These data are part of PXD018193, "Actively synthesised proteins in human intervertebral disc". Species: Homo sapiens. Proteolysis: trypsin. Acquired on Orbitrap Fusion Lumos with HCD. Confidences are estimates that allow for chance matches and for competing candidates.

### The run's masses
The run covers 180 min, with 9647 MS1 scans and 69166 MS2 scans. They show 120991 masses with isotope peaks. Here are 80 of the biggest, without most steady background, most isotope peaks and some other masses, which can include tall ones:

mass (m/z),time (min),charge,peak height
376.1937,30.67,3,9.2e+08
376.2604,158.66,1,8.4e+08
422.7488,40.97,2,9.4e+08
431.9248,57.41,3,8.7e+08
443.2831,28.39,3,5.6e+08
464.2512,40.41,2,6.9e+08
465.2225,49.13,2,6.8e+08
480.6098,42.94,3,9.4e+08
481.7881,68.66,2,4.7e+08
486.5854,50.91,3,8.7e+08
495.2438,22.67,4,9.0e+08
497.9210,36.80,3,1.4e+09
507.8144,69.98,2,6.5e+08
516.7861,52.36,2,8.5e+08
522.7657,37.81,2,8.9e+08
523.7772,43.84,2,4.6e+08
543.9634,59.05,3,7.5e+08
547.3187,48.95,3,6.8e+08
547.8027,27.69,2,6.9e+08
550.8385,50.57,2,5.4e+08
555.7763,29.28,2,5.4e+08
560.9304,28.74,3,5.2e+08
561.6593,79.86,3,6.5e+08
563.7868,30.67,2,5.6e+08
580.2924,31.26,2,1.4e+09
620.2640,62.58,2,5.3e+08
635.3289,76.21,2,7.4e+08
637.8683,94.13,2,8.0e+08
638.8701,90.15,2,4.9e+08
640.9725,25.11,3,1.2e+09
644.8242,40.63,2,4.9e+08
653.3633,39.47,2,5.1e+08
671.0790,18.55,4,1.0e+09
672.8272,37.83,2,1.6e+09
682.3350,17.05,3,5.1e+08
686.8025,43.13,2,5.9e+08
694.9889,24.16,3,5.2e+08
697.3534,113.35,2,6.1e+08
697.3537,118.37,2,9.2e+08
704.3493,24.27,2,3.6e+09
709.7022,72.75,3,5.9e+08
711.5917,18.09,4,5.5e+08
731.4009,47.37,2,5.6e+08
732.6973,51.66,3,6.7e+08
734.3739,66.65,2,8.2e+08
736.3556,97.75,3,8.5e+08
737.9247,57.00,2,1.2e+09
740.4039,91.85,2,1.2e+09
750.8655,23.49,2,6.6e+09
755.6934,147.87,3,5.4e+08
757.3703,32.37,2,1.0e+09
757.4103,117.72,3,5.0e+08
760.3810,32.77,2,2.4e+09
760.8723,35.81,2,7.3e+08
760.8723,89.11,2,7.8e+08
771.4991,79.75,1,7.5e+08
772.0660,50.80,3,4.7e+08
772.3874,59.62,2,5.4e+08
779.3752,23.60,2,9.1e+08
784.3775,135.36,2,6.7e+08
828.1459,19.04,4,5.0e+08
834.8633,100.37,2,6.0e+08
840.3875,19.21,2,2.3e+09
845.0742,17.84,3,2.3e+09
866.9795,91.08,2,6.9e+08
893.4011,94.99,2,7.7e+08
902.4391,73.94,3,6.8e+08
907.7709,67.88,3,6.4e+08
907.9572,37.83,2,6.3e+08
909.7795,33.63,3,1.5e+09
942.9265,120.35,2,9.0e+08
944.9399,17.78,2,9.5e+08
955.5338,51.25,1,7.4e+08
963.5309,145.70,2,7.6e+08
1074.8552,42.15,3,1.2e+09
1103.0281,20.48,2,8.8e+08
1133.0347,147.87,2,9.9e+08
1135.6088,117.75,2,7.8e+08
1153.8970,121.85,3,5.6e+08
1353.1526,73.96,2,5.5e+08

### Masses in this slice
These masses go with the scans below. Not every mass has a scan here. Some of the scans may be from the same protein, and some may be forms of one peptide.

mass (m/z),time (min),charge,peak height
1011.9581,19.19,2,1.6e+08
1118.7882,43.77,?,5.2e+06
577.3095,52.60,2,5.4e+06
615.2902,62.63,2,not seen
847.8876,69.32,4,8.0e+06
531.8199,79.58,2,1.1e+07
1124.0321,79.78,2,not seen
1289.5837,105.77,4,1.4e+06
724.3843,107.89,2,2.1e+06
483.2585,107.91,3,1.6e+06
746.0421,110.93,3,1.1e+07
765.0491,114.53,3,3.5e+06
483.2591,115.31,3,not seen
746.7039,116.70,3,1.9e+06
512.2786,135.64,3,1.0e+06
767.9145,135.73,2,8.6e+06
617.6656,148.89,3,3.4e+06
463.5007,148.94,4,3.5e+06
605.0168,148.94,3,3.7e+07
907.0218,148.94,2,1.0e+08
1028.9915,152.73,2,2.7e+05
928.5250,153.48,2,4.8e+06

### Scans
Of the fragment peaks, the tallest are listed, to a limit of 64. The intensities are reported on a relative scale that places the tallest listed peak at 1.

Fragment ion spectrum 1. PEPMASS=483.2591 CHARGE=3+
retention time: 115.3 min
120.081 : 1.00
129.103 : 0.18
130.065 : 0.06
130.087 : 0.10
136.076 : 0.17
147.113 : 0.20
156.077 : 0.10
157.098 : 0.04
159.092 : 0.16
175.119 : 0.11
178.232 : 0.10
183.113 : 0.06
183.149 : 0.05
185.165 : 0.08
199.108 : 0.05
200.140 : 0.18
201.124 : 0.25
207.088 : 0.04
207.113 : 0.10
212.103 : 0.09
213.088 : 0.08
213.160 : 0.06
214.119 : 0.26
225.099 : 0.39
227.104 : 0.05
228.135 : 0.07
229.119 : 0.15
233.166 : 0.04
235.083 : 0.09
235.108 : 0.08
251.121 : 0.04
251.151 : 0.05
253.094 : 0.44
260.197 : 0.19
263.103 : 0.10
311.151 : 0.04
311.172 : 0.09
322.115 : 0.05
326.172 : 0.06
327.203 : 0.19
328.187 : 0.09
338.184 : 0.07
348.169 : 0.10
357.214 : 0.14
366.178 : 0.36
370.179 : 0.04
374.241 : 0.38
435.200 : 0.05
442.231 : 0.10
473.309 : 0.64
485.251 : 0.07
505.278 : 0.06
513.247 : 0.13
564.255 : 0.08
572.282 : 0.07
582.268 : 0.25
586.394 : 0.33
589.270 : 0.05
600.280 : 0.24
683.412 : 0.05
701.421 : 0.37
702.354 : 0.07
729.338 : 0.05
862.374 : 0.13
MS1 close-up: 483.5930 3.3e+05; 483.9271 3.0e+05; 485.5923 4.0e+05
First choice: DHIFSFDLVNIK - almost certain, 99%
From: Semaphorin-3A (SEMA3A, Q14563)
Identified fragments: imm(F) (120.08), y4 (473.31), b2 (253.09), a2 (225.10), y3 (374.24), y6 (701.42), b3 (366.18), y5 (586.39), VN internal (214.12), b5-H2O (582.27), DL-CO internal (201.12), b5 (600.28), y1 (147.11), y2 (260.20), LVN internal (327.20), NI-CO internal (200.14), y1-H2O (129.10), DL internal (229.12), y3-NH3 (357.21), b7 (862.37), b4 (513.25), b3-H2O (348.17), DLVN internal (442.23), FD internal (263.10), FS-CO internal (207.11), y1-NH3 (130.09), b2-H2O (235.08), DLV internal (328.19), FS internal (235.11), LV-CO internal (185.17), a4 (485.25), a3 (338.18), a5 (572.28), NI internal (228.14), LV internal (213.16), y6-H2O (683.41), HI internal (251.15), b6-H2O (729.34)

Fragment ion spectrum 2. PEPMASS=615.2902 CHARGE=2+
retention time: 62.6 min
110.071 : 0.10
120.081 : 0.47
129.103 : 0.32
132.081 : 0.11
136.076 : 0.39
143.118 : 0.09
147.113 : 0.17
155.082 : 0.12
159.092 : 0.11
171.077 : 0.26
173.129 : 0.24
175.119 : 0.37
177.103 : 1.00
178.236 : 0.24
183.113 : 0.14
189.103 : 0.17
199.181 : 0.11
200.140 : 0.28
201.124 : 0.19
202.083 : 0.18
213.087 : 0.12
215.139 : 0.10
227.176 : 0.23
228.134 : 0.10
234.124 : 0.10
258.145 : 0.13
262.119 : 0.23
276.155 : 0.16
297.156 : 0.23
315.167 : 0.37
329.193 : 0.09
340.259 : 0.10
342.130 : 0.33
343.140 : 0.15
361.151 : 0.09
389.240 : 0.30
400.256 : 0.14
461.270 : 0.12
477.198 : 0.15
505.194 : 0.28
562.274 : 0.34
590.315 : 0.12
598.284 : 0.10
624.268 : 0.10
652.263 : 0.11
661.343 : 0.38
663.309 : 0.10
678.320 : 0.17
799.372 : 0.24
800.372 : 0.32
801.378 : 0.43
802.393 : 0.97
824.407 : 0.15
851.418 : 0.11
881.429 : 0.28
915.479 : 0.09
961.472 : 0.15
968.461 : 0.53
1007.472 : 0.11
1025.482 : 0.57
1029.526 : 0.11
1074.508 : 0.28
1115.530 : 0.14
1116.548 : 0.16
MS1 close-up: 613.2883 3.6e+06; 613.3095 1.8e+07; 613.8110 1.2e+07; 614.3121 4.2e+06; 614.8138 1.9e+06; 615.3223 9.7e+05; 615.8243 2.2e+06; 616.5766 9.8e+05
First choice: [Carbamidomethyl]-FGSGYVSGWGR - highly likely, 85% / something unlisted - less likely, 15%
From: Coagulation factor IX (F9, P00740)
Identified fragments: a1 (177.10), y10 (1025.48), y9 (968.46), imm(F) (120.08), imm(Y) (136.08), y6 (661.34), y1 (175.12), y5 (562.27), y8 (881.43), b2 (262.12), GSG internal (202.08), y7 (824.41), imm(W) (159.09), y10-H2O (1007.47), a2 (234.12)

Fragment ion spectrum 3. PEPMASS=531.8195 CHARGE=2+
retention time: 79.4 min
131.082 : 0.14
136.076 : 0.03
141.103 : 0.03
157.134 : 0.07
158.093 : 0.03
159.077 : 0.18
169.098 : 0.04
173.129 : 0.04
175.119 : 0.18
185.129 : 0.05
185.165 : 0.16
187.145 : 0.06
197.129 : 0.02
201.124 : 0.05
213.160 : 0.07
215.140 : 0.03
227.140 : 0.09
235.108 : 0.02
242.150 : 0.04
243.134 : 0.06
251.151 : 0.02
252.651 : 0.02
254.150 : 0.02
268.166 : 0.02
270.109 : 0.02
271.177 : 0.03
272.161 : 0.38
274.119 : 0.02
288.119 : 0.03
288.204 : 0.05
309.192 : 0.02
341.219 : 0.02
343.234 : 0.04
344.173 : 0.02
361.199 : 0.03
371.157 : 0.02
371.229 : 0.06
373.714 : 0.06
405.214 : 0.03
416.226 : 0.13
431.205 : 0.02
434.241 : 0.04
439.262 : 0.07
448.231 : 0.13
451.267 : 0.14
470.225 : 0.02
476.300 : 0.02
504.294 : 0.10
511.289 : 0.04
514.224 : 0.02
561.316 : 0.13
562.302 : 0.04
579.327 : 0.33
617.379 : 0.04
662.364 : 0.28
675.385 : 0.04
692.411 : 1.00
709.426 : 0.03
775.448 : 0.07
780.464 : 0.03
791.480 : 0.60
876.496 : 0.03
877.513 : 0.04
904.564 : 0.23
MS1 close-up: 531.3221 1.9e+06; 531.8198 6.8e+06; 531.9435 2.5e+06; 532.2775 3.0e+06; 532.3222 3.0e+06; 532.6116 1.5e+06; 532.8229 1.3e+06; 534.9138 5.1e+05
First choice: SALVLQYLR - almost certain, 99%
From: Coagulation factor IX (F9, P00740)
Identified fragments: y5 (692.41), y6 (791.48), b3 (272.16), y4 (579.33), y7 (904.56), y1 (175.12), b2 (159.08), LV-CO internal (185.17), a2 (131.08), y3 (451.27), y4-H2O (561.32), LV internal (213.16), AL-CO internal (157.13), b4 (371.23), AL internal (185.13), y2 (288.20), y3-NH3 (434.24), y4-NH3 (562.30), a4 (343.23), LQ internal (242.15), y5-NH3 (675.39), imm(Y) (136.08), LQY internal (405.21), y1-NH3 (158.09), y2-NH3 (271.18), VLQ internal (341.22), b3-H2O (254.15)

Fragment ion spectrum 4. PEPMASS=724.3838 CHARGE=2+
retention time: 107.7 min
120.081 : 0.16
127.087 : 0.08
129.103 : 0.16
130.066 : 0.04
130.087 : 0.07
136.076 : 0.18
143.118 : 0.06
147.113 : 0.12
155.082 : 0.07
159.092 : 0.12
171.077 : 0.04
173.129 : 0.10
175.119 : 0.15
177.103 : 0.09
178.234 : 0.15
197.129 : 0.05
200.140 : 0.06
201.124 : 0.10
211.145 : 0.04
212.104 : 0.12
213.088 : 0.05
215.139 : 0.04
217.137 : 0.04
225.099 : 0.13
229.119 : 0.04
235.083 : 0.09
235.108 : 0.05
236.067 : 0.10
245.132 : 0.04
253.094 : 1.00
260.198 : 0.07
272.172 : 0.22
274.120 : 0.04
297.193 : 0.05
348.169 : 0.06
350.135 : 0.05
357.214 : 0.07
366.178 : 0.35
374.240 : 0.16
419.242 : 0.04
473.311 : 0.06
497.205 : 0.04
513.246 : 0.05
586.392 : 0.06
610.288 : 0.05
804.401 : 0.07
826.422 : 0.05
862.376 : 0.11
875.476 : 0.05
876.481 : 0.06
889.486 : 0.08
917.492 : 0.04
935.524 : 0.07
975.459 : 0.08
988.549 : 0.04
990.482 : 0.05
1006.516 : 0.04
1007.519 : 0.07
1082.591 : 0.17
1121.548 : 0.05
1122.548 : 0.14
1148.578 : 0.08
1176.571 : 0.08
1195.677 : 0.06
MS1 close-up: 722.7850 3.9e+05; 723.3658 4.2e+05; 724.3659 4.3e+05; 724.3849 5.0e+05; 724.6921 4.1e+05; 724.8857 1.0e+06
Same neutral mass as scan 1, in a different charge state, but 8 min earlier. Shared peaks include scan 1's b3, b4, b7, y1, y2, y3, y4 and y5.
First choice: DHIFSFDLVNIK - almost certain, 99%
From: Semaphorin-3A (SEMA3A, Q14563)
Identified fragments: b2 (253.09), b3 (366.18), y9 (1082.59), y3 (374.24), imm(F) (120.08), y1-H2O (129.10), a2 (225.10), y1 (147.11), b7 (862.38), DL-CO internal (201.12), b2-H2O (235.08), b8 (975.46), y8 (935.52), y1-NH3 (130.09), y3-NH3 (357.21), y2 (260.20), y4 (473.31), b3-H2O (348.17), y5 (586.39), y10 (1195.68), SFD internal (350.14), FS internal (235.11), b4 (513.25), FSFD internal (497.21), DL internal (229.12)

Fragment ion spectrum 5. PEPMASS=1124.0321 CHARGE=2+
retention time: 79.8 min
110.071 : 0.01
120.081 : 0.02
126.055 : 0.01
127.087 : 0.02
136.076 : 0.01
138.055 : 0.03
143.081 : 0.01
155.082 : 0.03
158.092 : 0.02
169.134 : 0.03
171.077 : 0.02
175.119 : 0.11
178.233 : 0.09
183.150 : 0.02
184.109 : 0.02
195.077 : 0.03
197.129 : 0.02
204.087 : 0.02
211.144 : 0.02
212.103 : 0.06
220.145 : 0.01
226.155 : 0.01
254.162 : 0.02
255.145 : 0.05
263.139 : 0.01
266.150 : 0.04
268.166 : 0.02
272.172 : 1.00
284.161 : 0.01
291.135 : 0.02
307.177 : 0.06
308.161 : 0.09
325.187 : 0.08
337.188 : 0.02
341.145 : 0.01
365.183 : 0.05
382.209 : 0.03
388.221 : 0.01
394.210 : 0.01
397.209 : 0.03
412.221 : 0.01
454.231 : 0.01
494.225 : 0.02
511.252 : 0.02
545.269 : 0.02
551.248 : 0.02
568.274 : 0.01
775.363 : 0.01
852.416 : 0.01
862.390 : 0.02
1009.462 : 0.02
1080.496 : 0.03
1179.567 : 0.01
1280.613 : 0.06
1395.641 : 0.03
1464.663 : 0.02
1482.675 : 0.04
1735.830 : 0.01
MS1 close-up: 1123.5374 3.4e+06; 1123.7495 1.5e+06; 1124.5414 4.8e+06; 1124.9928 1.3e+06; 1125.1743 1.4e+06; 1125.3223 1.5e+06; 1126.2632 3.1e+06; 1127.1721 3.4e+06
First choice: NPLGEGPVSN[Deamidated]TVAFSTESADPR selected as M+1 - highly likely, 90%
From: Target of Nesh-SH3 (ABI3BP, Q7Z7G0)
Identified fragments: y2 (272.17), y1 (175.12), b3-NH3 (308.16), b3 (325.19), b2 (212.10), b3-H2O (307.18), y12 (1280.61), b4-NH3 (365.18), y2-NH3 (255.15), PVS-H2O internal (266.15), y14 (1482.68), b4 (382.21), b2-NH3 (195.08), y10 (1080.50), y13 (1395.64), GP internal (155.08), PLGE internal (397.21), PV-CO internal (169.13), b5 (511.25), y8 (862.39), y9 (1009.46), PL-CO internal (183.15), a2 (184.11), b5-NH3 (494.23), PL internal (211.14), GP-CO internal (127.09), imm(F) (120.08), PLG internal (268.17), y1-NH3 (158.09), y2-H2O (254.16), y5 (545.27), PV internal (197.13), b6-NH3 (551.25), y14-H2O (1464.66), GEGP internal (341.15), b6 (568.27), y11 (1179.57), PLGEG internal (454.23), PVS internal (284.16), y7 (775.36), y17 (1735.83)

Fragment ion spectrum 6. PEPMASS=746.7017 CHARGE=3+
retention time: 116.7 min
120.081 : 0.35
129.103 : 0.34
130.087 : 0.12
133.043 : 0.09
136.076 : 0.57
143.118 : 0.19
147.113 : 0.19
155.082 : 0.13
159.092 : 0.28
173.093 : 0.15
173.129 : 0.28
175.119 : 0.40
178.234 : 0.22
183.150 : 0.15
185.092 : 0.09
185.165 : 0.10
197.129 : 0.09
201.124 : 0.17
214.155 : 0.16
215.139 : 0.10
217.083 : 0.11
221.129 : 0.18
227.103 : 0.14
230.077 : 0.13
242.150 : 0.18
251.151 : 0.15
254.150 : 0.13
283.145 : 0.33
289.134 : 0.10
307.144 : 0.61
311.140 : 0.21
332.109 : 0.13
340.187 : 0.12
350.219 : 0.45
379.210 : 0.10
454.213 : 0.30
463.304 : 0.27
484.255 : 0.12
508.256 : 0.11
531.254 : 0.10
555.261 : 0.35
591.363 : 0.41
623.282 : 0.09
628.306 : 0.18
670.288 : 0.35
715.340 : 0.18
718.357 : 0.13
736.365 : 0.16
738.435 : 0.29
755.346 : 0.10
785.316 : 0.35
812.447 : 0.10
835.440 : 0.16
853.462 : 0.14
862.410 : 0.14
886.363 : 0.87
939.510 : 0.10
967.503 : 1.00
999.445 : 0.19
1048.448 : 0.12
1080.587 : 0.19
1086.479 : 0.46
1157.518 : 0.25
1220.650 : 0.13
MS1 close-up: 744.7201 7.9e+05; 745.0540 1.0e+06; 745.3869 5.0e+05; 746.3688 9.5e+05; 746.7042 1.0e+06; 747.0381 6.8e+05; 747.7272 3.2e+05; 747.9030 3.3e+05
First choice: VIHLQFN[Deamidated]NIASITDDTFC[Carbamidomethyl]K selected as M+1 - more likely than not, 75% / VIHLQFNN[Deamidated]IASITDDTFC[Carbamidomethyl]K selected as M+1 - less likely, 15%
From: Mimecan (OGN, P20774)
Identified fragments, taking the likeliest candidate: b8 (967.50), y7 (886.36), y2 (307.14), y9 (1086.48), b3 (350.22), b5 (591.36), y6 (785.32), y4 (555.26), y5 (670.29), imm(F) (120.08), y1-H2O (129.10), y3 (454.21), b6 (738.44), SI-CO internal (173.13), b4 (463.30), y10 (1157.52), y1 (147.11), y8 (999.45), b9 (1080.59), LQ internal (242.15), SI internal (201.12), LQ-CO internal (214.16), IH internal (251.15), b7 (853.46), b11-H2O (1220.65), TDD internal (332.11), N[Deamidated]N internal (230.08), b8++ (484.26), y1-NH3 (130.09), TD internal (217.08), HLQ internal (379.21), a8 (939.51), a2 (185.17), IT internal (215.14), y2-H2O (289.13), imm(C(cam)) (133.04), IT-H2O internal (197.13)

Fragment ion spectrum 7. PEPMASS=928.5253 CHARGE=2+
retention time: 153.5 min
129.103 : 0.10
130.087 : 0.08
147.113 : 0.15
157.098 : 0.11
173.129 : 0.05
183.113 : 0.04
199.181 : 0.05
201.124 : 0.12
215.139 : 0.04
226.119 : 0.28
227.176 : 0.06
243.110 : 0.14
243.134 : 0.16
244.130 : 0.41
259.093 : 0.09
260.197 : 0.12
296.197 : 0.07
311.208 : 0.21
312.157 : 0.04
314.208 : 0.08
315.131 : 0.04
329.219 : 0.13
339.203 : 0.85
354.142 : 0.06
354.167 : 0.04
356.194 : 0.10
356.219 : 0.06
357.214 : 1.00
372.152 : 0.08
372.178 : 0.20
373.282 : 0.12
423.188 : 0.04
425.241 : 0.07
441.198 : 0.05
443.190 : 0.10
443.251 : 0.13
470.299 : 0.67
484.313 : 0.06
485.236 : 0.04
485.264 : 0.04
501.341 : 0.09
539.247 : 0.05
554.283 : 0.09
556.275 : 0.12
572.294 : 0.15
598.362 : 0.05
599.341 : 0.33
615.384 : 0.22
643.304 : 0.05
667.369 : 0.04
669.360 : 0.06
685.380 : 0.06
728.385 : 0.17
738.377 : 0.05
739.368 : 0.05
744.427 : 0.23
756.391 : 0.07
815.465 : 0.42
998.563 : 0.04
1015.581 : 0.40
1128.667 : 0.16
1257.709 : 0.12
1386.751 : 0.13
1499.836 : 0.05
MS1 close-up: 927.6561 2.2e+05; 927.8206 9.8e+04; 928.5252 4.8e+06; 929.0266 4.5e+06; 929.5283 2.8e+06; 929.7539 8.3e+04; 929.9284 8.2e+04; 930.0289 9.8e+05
First choice: [Carbamyl]-LSLLEELSLAENQLLK - highly likely, 90%
From: Mimecan (OGN, P20774)
Identified fragments: b3 (357.21), b3-H2O (339.20), b4 (470.30), y7 (815.47), b2 (244.13), y9 (1015.58), b5 (599.34), b2-H2O (226.12), y6 (744.43), y5 (615.38), LEE internal (372.18), b6 (728.39), LE internal (243.13), y10 (1128.67), y1 (147.11), NQ internal (243.11), a3 (329.22), y12 (1386.75), SLLE internal (443.25), y2 (260.20), y11 (1257.71), y3 (373.28), SL internal (201.12), b1 (157.10), NQL internal (356.19), AENQ internal (443.19), a1 (129.10), y4 (501.34), EE internal (259.09), y1-NH3 (130.09), ENQ internal (372.15), SLL internal (314.21), SLL-H2O internal (296.20), ENQ-H2O internal (354.14), y4-NH3 (484.31), LLE internal (356.22), LL internal (227.18), SL-CO internal (173.13), LL-CO internal (199.18), y13 (1499.84), y5-NH3 (598.36), LLEE internal (485.26), ENQL internal (485.24), LEE-H2O internal (354.17), SL-H2O internal (183.11), LE-CO internal (215.14), y9-NH3 (998.56), AEN internal (315.13)

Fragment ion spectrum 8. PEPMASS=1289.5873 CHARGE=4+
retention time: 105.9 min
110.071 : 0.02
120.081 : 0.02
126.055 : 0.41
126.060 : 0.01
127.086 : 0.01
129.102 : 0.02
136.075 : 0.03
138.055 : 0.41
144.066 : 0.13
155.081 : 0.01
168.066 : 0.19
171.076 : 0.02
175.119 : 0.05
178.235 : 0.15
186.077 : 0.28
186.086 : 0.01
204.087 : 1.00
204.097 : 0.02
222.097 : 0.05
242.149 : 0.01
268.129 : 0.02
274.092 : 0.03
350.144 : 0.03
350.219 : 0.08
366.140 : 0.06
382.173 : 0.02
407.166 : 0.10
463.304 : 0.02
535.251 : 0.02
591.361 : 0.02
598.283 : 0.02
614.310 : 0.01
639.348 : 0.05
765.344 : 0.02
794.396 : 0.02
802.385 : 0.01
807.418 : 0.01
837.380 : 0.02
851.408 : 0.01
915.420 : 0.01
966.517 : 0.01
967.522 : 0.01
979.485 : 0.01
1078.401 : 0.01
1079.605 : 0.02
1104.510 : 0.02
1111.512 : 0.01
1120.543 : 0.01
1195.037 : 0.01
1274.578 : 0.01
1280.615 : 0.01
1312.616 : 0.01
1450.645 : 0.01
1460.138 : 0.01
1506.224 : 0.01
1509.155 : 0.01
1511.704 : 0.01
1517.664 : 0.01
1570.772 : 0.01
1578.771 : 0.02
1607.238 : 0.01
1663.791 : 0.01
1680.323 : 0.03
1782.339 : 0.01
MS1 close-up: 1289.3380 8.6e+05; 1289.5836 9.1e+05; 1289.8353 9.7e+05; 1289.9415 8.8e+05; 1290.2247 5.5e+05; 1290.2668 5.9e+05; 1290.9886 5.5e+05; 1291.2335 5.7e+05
First choice: VIHLQFNNIASITDDTFC[Carbamidomethyl]KANDTSYIR carrying about 1997 Da of N-glycan of unsettled composition, taking the precursor as the M+2 isotope peak - highly likely, 90%
From: Mimecan (OGN, P20774)
Identified fragments: ox HexNAc (204.09), ox HexNAc fragment (138.06), ox HexNAc-H2O (186.08), ox HexNAc-2H2O (168.07), ox HexNAc fragment (144.07), b3 (350.22), ox HexHexNAc (366.14), y1 (175.12), y5 (639.35), Y1++ (1680.32), imm(Y) (136.08), b5 (591.36), b4 (463.30), imm(F) (120.08), b9 (1079.61), imm(H) (110.07), Y0++ (1578.77), LQ internal (242.15), AN internal (186.09), b8 isotope (967.52), b8 (966.52), Y1+++ (1120.54)

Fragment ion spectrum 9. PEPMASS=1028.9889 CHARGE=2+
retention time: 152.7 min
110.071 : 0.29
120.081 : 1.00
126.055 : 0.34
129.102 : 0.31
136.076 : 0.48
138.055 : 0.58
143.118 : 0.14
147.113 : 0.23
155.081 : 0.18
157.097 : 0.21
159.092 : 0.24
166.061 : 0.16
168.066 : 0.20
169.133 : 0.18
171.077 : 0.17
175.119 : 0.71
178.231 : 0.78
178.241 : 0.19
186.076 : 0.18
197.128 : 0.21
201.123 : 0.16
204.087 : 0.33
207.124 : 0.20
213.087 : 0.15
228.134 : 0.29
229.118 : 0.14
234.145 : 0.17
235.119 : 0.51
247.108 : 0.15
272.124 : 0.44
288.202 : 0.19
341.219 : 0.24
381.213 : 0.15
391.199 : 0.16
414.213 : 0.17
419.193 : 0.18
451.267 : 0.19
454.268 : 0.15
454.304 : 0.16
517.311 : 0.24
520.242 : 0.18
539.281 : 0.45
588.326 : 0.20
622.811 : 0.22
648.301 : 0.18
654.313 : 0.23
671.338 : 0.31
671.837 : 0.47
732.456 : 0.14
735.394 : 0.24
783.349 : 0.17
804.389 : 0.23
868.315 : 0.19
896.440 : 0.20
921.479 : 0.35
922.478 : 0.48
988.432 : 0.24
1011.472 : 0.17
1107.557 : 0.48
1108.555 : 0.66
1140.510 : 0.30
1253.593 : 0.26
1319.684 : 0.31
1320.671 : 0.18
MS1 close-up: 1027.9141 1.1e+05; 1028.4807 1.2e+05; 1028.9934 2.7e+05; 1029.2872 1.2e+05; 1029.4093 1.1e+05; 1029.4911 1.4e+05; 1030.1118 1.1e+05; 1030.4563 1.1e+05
First choice: [Carbamyl]-LDFTGNLIEDIEDGTFSK - highly likely, 90%
From: Mimecan (OGN, P20774)
Identified fragments: imm(F) (120.08), y5 (539.28), b2 (272.12), a1 (129.10), y10 (1140.51), y11 (1253.59), NLI internal (341.22), y6 (654.31), y1 (147.11), b7 (804.39), b1 (157.10), y8 (896.44), b3 (419.19), b4 (520.24), y2 (234.15), y7 (783.35), y9 (1011.47), a3 (391.20), y3 (381.21)

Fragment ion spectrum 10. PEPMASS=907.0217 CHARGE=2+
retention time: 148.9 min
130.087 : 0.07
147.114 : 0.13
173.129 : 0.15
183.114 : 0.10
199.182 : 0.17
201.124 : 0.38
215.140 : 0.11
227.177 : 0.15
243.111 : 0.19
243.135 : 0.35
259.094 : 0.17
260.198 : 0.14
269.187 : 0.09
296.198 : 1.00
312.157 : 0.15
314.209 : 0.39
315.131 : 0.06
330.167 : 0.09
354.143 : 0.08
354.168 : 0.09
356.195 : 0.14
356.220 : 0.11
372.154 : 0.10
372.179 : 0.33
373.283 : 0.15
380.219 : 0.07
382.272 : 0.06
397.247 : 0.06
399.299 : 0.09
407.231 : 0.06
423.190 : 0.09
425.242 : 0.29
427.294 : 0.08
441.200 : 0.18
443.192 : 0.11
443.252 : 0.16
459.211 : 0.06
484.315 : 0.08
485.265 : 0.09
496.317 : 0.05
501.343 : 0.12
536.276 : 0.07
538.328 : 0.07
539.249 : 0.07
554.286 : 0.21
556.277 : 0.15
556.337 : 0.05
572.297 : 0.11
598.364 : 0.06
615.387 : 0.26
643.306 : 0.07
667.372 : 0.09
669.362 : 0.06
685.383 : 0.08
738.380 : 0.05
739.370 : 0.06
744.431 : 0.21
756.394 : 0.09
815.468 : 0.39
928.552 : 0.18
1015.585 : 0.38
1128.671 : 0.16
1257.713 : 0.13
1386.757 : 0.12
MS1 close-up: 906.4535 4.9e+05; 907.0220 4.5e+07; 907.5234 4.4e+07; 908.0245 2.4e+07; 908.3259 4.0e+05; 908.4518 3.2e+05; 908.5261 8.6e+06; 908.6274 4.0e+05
Against scan 7, the neutral mass is about 43.01 Da lighter. Shared peaks include scan 7's y4, y5, y6, y7, y9, y10, y11 and y12. Shifted by that mass: that scan's b2 to 201.12, b3 to 314.21, b4 to 427.29, b5 to 556.34, b6 to 685.38.
First choice: LSLLEELSLAENQLLK - almost certain, 99%
From: Mimecan (OGN, P20774)
Identified fragments: b3-H2O (296.20), y7 (815.47), b3 (314.21), y9 (1015.59), b2 (201.12), LE internal (243.14), LEE internal (372.18), y5 (615.39), y6 (744.43), NQ internal (243.11), y8 (928.55), LL-CO internal (199.18), EE internal (259.09), y10 (1128.67), SLLE internal (443.25), LL internal (227.18), y3 (373.28), a2 (173.13), ELS-H2O internal (312.16), y2 (260.20), NQL internal (356.20), y1 (147.11), y11 (1257.71), y12 (1386.76), y4 (501.34), AENQ internal (443.19), LLE internal (356.22), LE-CO internal (215.14), ENQ internal (372.15), b2-H2O (183.11), a4 (399.30), LEE-H2O internal (354.17), LLEE internal (485.27), b6-H2O (667.37), ELS internal (330.17), ENQ-H2O internal (354.14), b6 (685.38), y4-NH3 (484.32), b4 (427.29), b5-H2O (538.33), y1-NH3 (130.09), y5-NH3 (598.36), EELS internal (459.21), AEN internal (315.13), b5 (556.34)

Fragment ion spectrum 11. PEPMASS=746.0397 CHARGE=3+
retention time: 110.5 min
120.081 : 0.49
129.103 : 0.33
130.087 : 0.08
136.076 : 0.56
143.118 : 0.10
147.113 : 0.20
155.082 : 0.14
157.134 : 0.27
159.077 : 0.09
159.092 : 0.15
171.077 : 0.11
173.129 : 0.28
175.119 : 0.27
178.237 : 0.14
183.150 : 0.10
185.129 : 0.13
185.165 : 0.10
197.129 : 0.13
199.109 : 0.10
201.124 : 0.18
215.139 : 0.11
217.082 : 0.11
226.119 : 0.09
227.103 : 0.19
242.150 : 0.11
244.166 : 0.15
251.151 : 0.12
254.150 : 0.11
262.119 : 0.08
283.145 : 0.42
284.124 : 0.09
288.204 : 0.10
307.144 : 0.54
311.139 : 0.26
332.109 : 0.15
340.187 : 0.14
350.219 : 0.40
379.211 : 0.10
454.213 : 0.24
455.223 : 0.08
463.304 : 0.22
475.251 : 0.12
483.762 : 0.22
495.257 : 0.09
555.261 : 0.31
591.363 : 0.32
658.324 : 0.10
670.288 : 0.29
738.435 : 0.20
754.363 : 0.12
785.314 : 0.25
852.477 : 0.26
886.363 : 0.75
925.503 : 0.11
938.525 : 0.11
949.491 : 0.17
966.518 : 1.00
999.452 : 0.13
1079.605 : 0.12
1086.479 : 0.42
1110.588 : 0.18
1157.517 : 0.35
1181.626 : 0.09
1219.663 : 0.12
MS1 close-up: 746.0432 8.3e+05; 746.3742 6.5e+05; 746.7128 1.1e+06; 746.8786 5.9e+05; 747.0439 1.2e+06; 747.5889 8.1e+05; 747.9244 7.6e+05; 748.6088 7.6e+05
First choice: VIHLQFNNIASITDDTFC[Carbamidomethyl]K - almost certain, 99%
From: Mimecan (OGN, P20774)
Identified fragments: b8 (966.52), y7 (886.36), y2 (307.14), imm(F) (120.08), y9 (1086.48), b3 (350.22), y10 (1157.52), y1-H2O (129.10), b5 (591.36), y4 (555.26), y5 (670.29), SI-CO internal (173.13), IA-CO internal (157.13), b7 (852.48), y6 (785.31), y3 (454.21), b8++ (483.76), b4 (463.30), y1 (147.11), b6 (738.44), SI internal (201.12), b8-NH3 (949.49), TDD internal (332.11), y8 (999.45), IT-H2O internal (197.13), IA internal (185.13), b11-H2O (1219.66), b8-NH3++ (475.25), b9 (1079.61), IH internal (251.15), LQ internal (242.15), IT internal (215.14), a8 (938.53), TD internal (217.08), HLQ internal (379.21), a2 (185.17), AS internal (159.08), y1-NH3 (130.09), FN internal (262.12)

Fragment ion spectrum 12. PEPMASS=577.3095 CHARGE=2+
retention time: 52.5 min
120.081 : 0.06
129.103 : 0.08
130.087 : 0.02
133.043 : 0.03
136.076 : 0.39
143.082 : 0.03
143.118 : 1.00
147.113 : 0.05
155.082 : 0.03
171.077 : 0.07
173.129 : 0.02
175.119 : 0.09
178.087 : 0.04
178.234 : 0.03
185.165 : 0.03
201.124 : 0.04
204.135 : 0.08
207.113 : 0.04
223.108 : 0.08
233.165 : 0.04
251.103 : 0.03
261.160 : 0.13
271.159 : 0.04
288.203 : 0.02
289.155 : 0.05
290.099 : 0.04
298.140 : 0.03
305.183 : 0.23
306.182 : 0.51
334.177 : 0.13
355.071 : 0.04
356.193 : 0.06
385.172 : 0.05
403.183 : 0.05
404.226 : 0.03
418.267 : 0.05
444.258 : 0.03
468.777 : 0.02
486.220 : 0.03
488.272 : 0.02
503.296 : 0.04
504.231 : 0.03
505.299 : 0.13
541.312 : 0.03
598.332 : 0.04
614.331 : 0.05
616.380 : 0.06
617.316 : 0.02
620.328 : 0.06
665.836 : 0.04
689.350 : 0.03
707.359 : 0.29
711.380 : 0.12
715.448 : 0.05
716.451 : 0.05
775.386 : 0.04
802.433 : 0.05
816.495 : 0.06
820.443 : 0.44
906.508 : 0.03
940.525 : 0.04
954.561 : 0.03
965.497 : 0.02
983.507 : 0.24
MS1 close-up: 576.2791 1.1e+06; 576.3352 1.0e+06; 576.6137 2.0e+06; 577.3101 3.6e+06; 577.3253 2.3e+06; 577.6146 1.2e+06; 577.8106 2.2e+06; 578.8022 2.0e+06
First choice: [Carbamidomethyl]-IYLSDSLTGK - highly likely, 85% / something unlisted - less likely, 15%
From: Target of Nesh-SH3 (ABI3BP, Q7Z7G0)
Identified fragments: a1 (143.12), a2 (306.18), y8 (820.44), imm(Y) (136.08), y7 (707.36), y9 (983.51), y3 (305.18), y5 (505.30), b2 (334.18), y1-H2O (129.10), y2 (204.14), y6 (620.33), y1 (147.11), y4 (418.27), LSDS internal (403.18), y8-H2O (802.43), LS internal (201.12), SDS internal (290.10), y7-H2O (689.35), y1-NH3 (130.09), y9-H2O (965.50), y5-NH3 (488.27), LS-CO internal (173.13)

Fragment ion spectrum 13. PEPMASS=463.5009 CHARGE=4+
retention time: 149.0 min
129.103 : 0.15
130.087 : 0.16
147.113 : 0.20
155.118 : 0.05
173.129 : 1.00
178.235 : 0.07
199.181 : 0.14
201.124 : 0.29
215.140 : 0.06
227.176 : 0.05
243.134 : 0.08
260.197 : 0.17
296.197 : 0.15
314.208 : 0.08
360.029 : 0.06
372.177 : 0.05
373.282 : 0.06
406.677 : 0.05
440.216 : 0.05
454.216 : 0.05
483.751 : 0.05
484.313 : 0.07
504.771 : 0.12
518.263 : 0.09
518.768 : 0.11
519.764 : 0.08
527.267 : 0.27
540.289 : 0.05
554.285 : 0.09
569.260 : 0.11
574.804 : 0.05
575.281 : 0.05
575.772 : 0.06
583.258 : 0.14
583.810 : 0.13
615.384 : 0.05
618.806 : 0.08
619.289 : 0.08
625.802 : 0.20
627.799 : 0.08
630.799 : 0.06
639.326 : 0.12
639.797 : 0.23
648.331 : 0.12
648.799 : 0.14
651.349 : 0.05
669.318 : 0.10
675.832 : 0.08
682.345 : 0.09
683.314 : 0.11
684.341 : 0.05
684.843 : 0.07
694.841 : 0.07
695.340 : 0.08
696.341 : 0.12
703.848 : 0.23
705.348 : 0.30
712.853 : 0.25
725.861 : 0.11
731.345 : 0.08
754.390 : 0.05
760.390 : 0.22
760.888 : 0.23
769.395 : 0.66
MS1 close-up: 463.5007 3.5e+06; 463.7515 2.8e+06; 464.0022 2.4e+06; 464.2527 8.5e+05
Compared with scan 10, this peptide measures about 37.95 Da heavier. The peaks in common include that scan's b2, b3, y1, y2, y3 and y5.
First choice: LSLLEELSLAENQLLK with a calcium ion in place of two protons (+37.947 Da) (unlocalised) - highly likely, 90%
From: Mimecan (OGN, P20774)
Identified fragments: a2 (173.13), y13++ (769.40), b2 (201.12), y9++ (527.27), y12++ (712.85), y12-H2O++ (703.85), y13-NH3++ (760.89), y13-H2O++ (760.39), y1 (147.11), y2 (260.20), y1-NH3 (130.09), b3-H2O (296.20), y1-H2O (129.10), LL-CO internal (199.18), y10++ (583.81), y11-H2O++ (639.33), y11++ (648.33), y9-H2O++ isotope (518.77), y9-H2O++ (518.26), b3 (314.21), LE internal (243.13), y4-NH3 (484.31), LE-CO internal (215.14), y3 (373.28), y8++ (483.75), y10-H2O++ (574.80), y5 (615.38), LEE internal (372.18), LL internal (227.18)

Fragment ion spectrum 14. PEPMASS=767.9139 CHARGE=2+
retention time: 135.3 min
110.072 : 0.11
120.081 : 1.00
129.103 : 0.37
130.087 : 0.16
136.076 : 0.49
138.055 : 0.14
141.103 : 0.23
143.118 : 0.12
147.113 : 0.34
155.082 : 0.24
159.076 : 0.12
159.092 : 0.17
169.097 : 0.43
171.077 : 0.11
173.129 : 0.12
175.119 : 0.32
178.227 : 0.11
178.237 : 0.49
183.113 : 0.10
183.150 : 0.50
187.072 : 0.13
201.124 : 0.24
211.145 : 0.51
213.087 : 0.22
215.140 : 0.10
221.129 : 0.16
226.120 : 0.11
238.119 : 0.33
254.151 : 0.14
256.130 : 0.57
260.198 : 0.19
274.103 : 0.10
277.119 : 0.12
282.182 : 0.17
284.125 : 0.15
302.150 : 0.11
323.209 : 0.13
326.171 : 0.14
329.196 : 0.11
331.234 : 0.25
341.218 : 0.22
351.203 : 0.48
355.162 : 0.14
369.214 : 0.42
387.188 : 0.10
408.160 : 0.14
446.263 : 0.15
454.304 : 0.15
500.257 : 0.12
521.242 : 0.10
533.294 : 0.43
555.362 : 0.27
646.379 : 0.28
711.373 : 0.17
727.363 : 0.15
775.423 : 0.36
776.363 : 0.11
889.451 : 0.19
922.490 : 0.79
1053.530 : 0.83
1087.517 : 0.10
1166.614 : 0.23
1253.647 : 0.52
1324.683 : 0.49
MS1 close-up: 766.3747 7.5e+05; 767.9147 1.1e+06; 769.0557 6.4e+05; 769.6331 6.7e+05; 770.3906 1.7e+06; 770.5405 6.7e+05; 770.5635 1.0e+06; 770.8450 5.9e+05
First choice: LPASLMFEISDALK - almost certain, 99%
From: Target of Nesh-SH3 (ABI3BP, Q7Z7G0)
Identified fragments: imm(F) (120.08), y9 (1053.53), y8 (922.49), PAS internal (256.13), y11 (1253.65), b2 (211.15), a2 (183.15), y12 (1324.68), b4-H2O (351.20), y5 (533.29), PA internal (169.10), b4 (369.21), y1-H2O (129.10), y7 (775.42), y1 (147.11), PAS-H2O internal (238.12), y6 (646.38), y3 (331.23), SL internal (201.12), y10 (1166.61), PA-CO internal (141.10), a4 (341.22), b8 (889.45), y2 (260.20), b3 (282.18), y13++ (711.37), y1-NH3 (130.09), y4 (446.26), MFE internal (408.16), DA internal (187.07), FE internal (277.12), SL-CO internal (173.13), AS internal (159.08), PASLM internal (500.26), SL-H2O internal (183.11), LMFE internal (521.24), SDA internal (274.10), ISDA internal (387.19)

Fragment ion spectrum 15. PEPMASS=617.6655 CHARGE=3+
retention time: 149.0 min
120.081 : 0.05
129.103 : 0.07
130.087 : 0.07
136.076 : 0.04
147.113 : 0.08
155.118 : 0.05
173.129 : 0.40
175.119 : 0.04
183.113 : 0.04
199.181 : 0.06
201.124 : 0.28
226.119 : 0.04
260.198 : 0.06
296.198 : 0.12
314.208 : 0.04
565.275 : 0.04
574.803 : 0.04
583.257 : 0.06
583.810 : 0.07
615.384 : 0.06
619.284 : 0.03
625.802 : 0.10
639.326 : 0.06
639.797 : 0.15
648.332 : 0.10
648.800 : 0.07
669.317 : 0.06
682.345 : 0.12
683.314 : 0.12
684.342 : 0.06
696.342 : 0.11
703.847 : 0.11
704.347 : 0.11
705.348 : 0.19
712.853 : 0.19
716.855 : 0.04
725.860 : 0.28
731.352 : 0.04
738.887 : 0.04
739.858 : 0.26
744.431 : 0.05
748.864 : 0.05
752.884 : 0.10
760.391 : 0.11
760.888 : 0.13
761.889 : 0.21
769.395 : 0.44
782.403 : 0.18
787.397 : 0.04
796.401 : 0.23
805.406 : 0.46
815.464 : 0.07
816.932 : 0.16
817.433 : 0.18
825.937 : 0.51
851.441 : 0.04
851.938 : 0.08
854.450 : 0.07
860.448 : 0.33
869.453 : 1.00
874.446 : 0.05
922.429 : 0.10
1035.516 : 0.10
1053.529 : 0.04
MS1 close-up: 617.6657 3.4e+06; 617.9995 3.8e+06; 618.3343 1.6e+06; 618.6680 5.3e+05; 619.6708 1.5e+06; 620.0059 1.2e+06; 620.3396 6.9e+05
First choice: no reliable match

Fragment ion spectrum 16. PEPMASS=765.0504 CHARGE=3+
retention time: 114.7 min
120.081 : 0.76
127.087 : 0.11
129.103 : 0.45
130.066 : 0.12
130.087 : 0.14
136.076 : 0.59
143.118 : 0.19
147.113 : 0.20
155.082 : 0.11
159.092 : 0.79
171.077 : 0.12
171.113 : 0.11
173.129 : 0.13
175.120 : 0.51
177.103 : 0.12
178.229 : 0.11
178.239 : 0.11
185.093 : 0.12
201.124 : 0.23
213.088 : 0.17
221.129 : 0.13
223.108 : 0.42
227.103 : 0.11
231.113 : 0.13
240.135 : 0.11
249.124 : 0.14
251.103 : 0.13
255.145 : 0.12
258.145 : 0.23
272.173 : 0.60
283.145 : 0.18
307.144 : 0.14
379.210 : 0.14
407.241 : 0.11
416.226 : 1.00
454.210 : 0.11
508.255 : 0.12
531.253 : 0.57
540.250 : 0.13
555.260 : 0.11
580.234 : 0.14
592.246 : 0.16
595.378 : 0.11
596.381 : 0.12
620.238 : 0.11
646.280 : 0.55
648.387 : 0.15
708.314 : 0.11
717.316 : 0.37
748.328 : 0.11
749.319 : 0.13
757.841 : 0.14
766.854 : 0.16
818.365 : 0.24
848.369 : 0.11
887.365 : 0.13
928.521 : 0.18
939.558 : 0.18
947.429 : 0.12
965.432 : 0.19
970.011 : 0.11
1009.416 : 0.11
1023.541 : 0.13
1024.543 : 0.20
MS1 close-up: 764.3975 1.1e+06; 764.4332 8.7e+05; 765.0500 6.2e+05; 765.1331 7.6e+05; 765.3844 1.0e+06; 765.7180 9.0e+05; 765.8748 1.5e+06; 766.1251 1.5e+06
First choice: VIH[Carbamidomethyl]LQFNNIASITDDTFC[Carbamidomethyl]K - less likely, 20% / [Carbamidomethyl]-VIHLQFNNIASITDDTFC[Carbamidomethyl]K - less likely, 20% / something unlisted - about even, 60%
These differ only in where the modification sits.
From: Mimecan (OGN, P20774), if the peptide is right
Identified fragments, taking the likeliest candidate: imm(F) (120.08), y1-H2O (129.10), y1 (147.11), b5 (648.39), y2 (307.14), y1-NH3 (130.09), b8 (1023.54), b3 (407.24), y3 (454.21), y4 (555.26)

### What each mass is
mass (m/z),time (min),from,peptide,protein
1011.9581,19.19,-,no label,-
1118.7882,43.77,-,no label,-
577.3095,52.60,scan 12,[Carbamidomethyl]-IYLSDSLTGK,ABI3BP
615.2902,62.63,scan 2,[Carbamidomethyl]-FGSGYVSGWGR,F9
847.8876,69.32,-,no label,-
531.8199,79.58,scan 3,SALVLQYLR,F9
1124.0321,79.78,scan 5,NPLGEGPVSN[Deamidated]TVAFSTESADPR selected as M+1,ABI3BP
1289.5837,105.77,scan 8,"VIHLQFNNIASITDDTFC[Carbamidomethyl]KANDTSYIR plus an N-glycan near 1997 Da; its composition is open, taking the precursor as the M+2 isotope peak",OGN
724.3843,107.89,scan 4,DHIFSFDLVNIK,SEMA3A
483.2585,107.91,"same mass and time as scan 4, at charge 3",DHIFSFDLVNIK,SEMA3A
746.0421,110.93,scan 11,VIHLQFNNIASITDDTFC[Carbamidomethyl]K,OGN
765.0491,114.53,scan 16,VIH[Carbamidomethyl]LQFNNIASITDDTFC[Carbamidomethyl]K (only a guess),"OGN, if the peptide is right"
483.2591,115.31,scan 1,DHIFSFDLVNIK,SEMA3A
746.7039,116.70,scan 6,VIHLQFN[Deamidated]NIASITDDTFC[Carbamidomethyl]K selected as M+1 (uncertain),OGN
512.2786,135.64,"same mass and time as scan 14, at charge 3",LPASLMFEISDALK,ABI3BP
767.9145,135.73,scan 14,LPASLMFEISDALK,ABI3BP
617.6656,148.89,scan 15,no label,-
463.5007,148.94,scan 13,"LSLLEELSLAENQLLK and a calcium ion in place of two protons (+37.947 Da), position not fixed by the fragments",OGN
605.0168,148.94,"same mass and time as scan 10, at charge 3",LSLLEELSLAENQLLK,OGN
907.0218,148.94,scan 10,LSLLEELSLAENQLLK,OGN
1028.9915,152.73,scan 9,[Carbamyl]-LDFTGNLIEDIEDGTFSK,OGN
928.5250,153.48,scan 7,[Carbamyl]-LSLLEELSLAENQLLK,OGN

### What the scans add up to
- Scans 2 and 3: 2 peptides of Coagulation factor IX (F9, P00740). These scans cover residues 348-358 and 365-373 of its 461 residues.
- Scans 5, 12 and 14: 3 peptides of Target of Nesh-SH3 (ABI3BP, Q7Z7G0). These scans cover residues 287-300, 908-929 and 982-991 of its 1068 residues.
- Scans 6, 7, 8, 9, 10, 11 and 13: 4 peptides of Mimecan (OGN, P20774). These scans cover residues 148-181 and 238-264 of its 298 residues. Scan 16 may belong here too.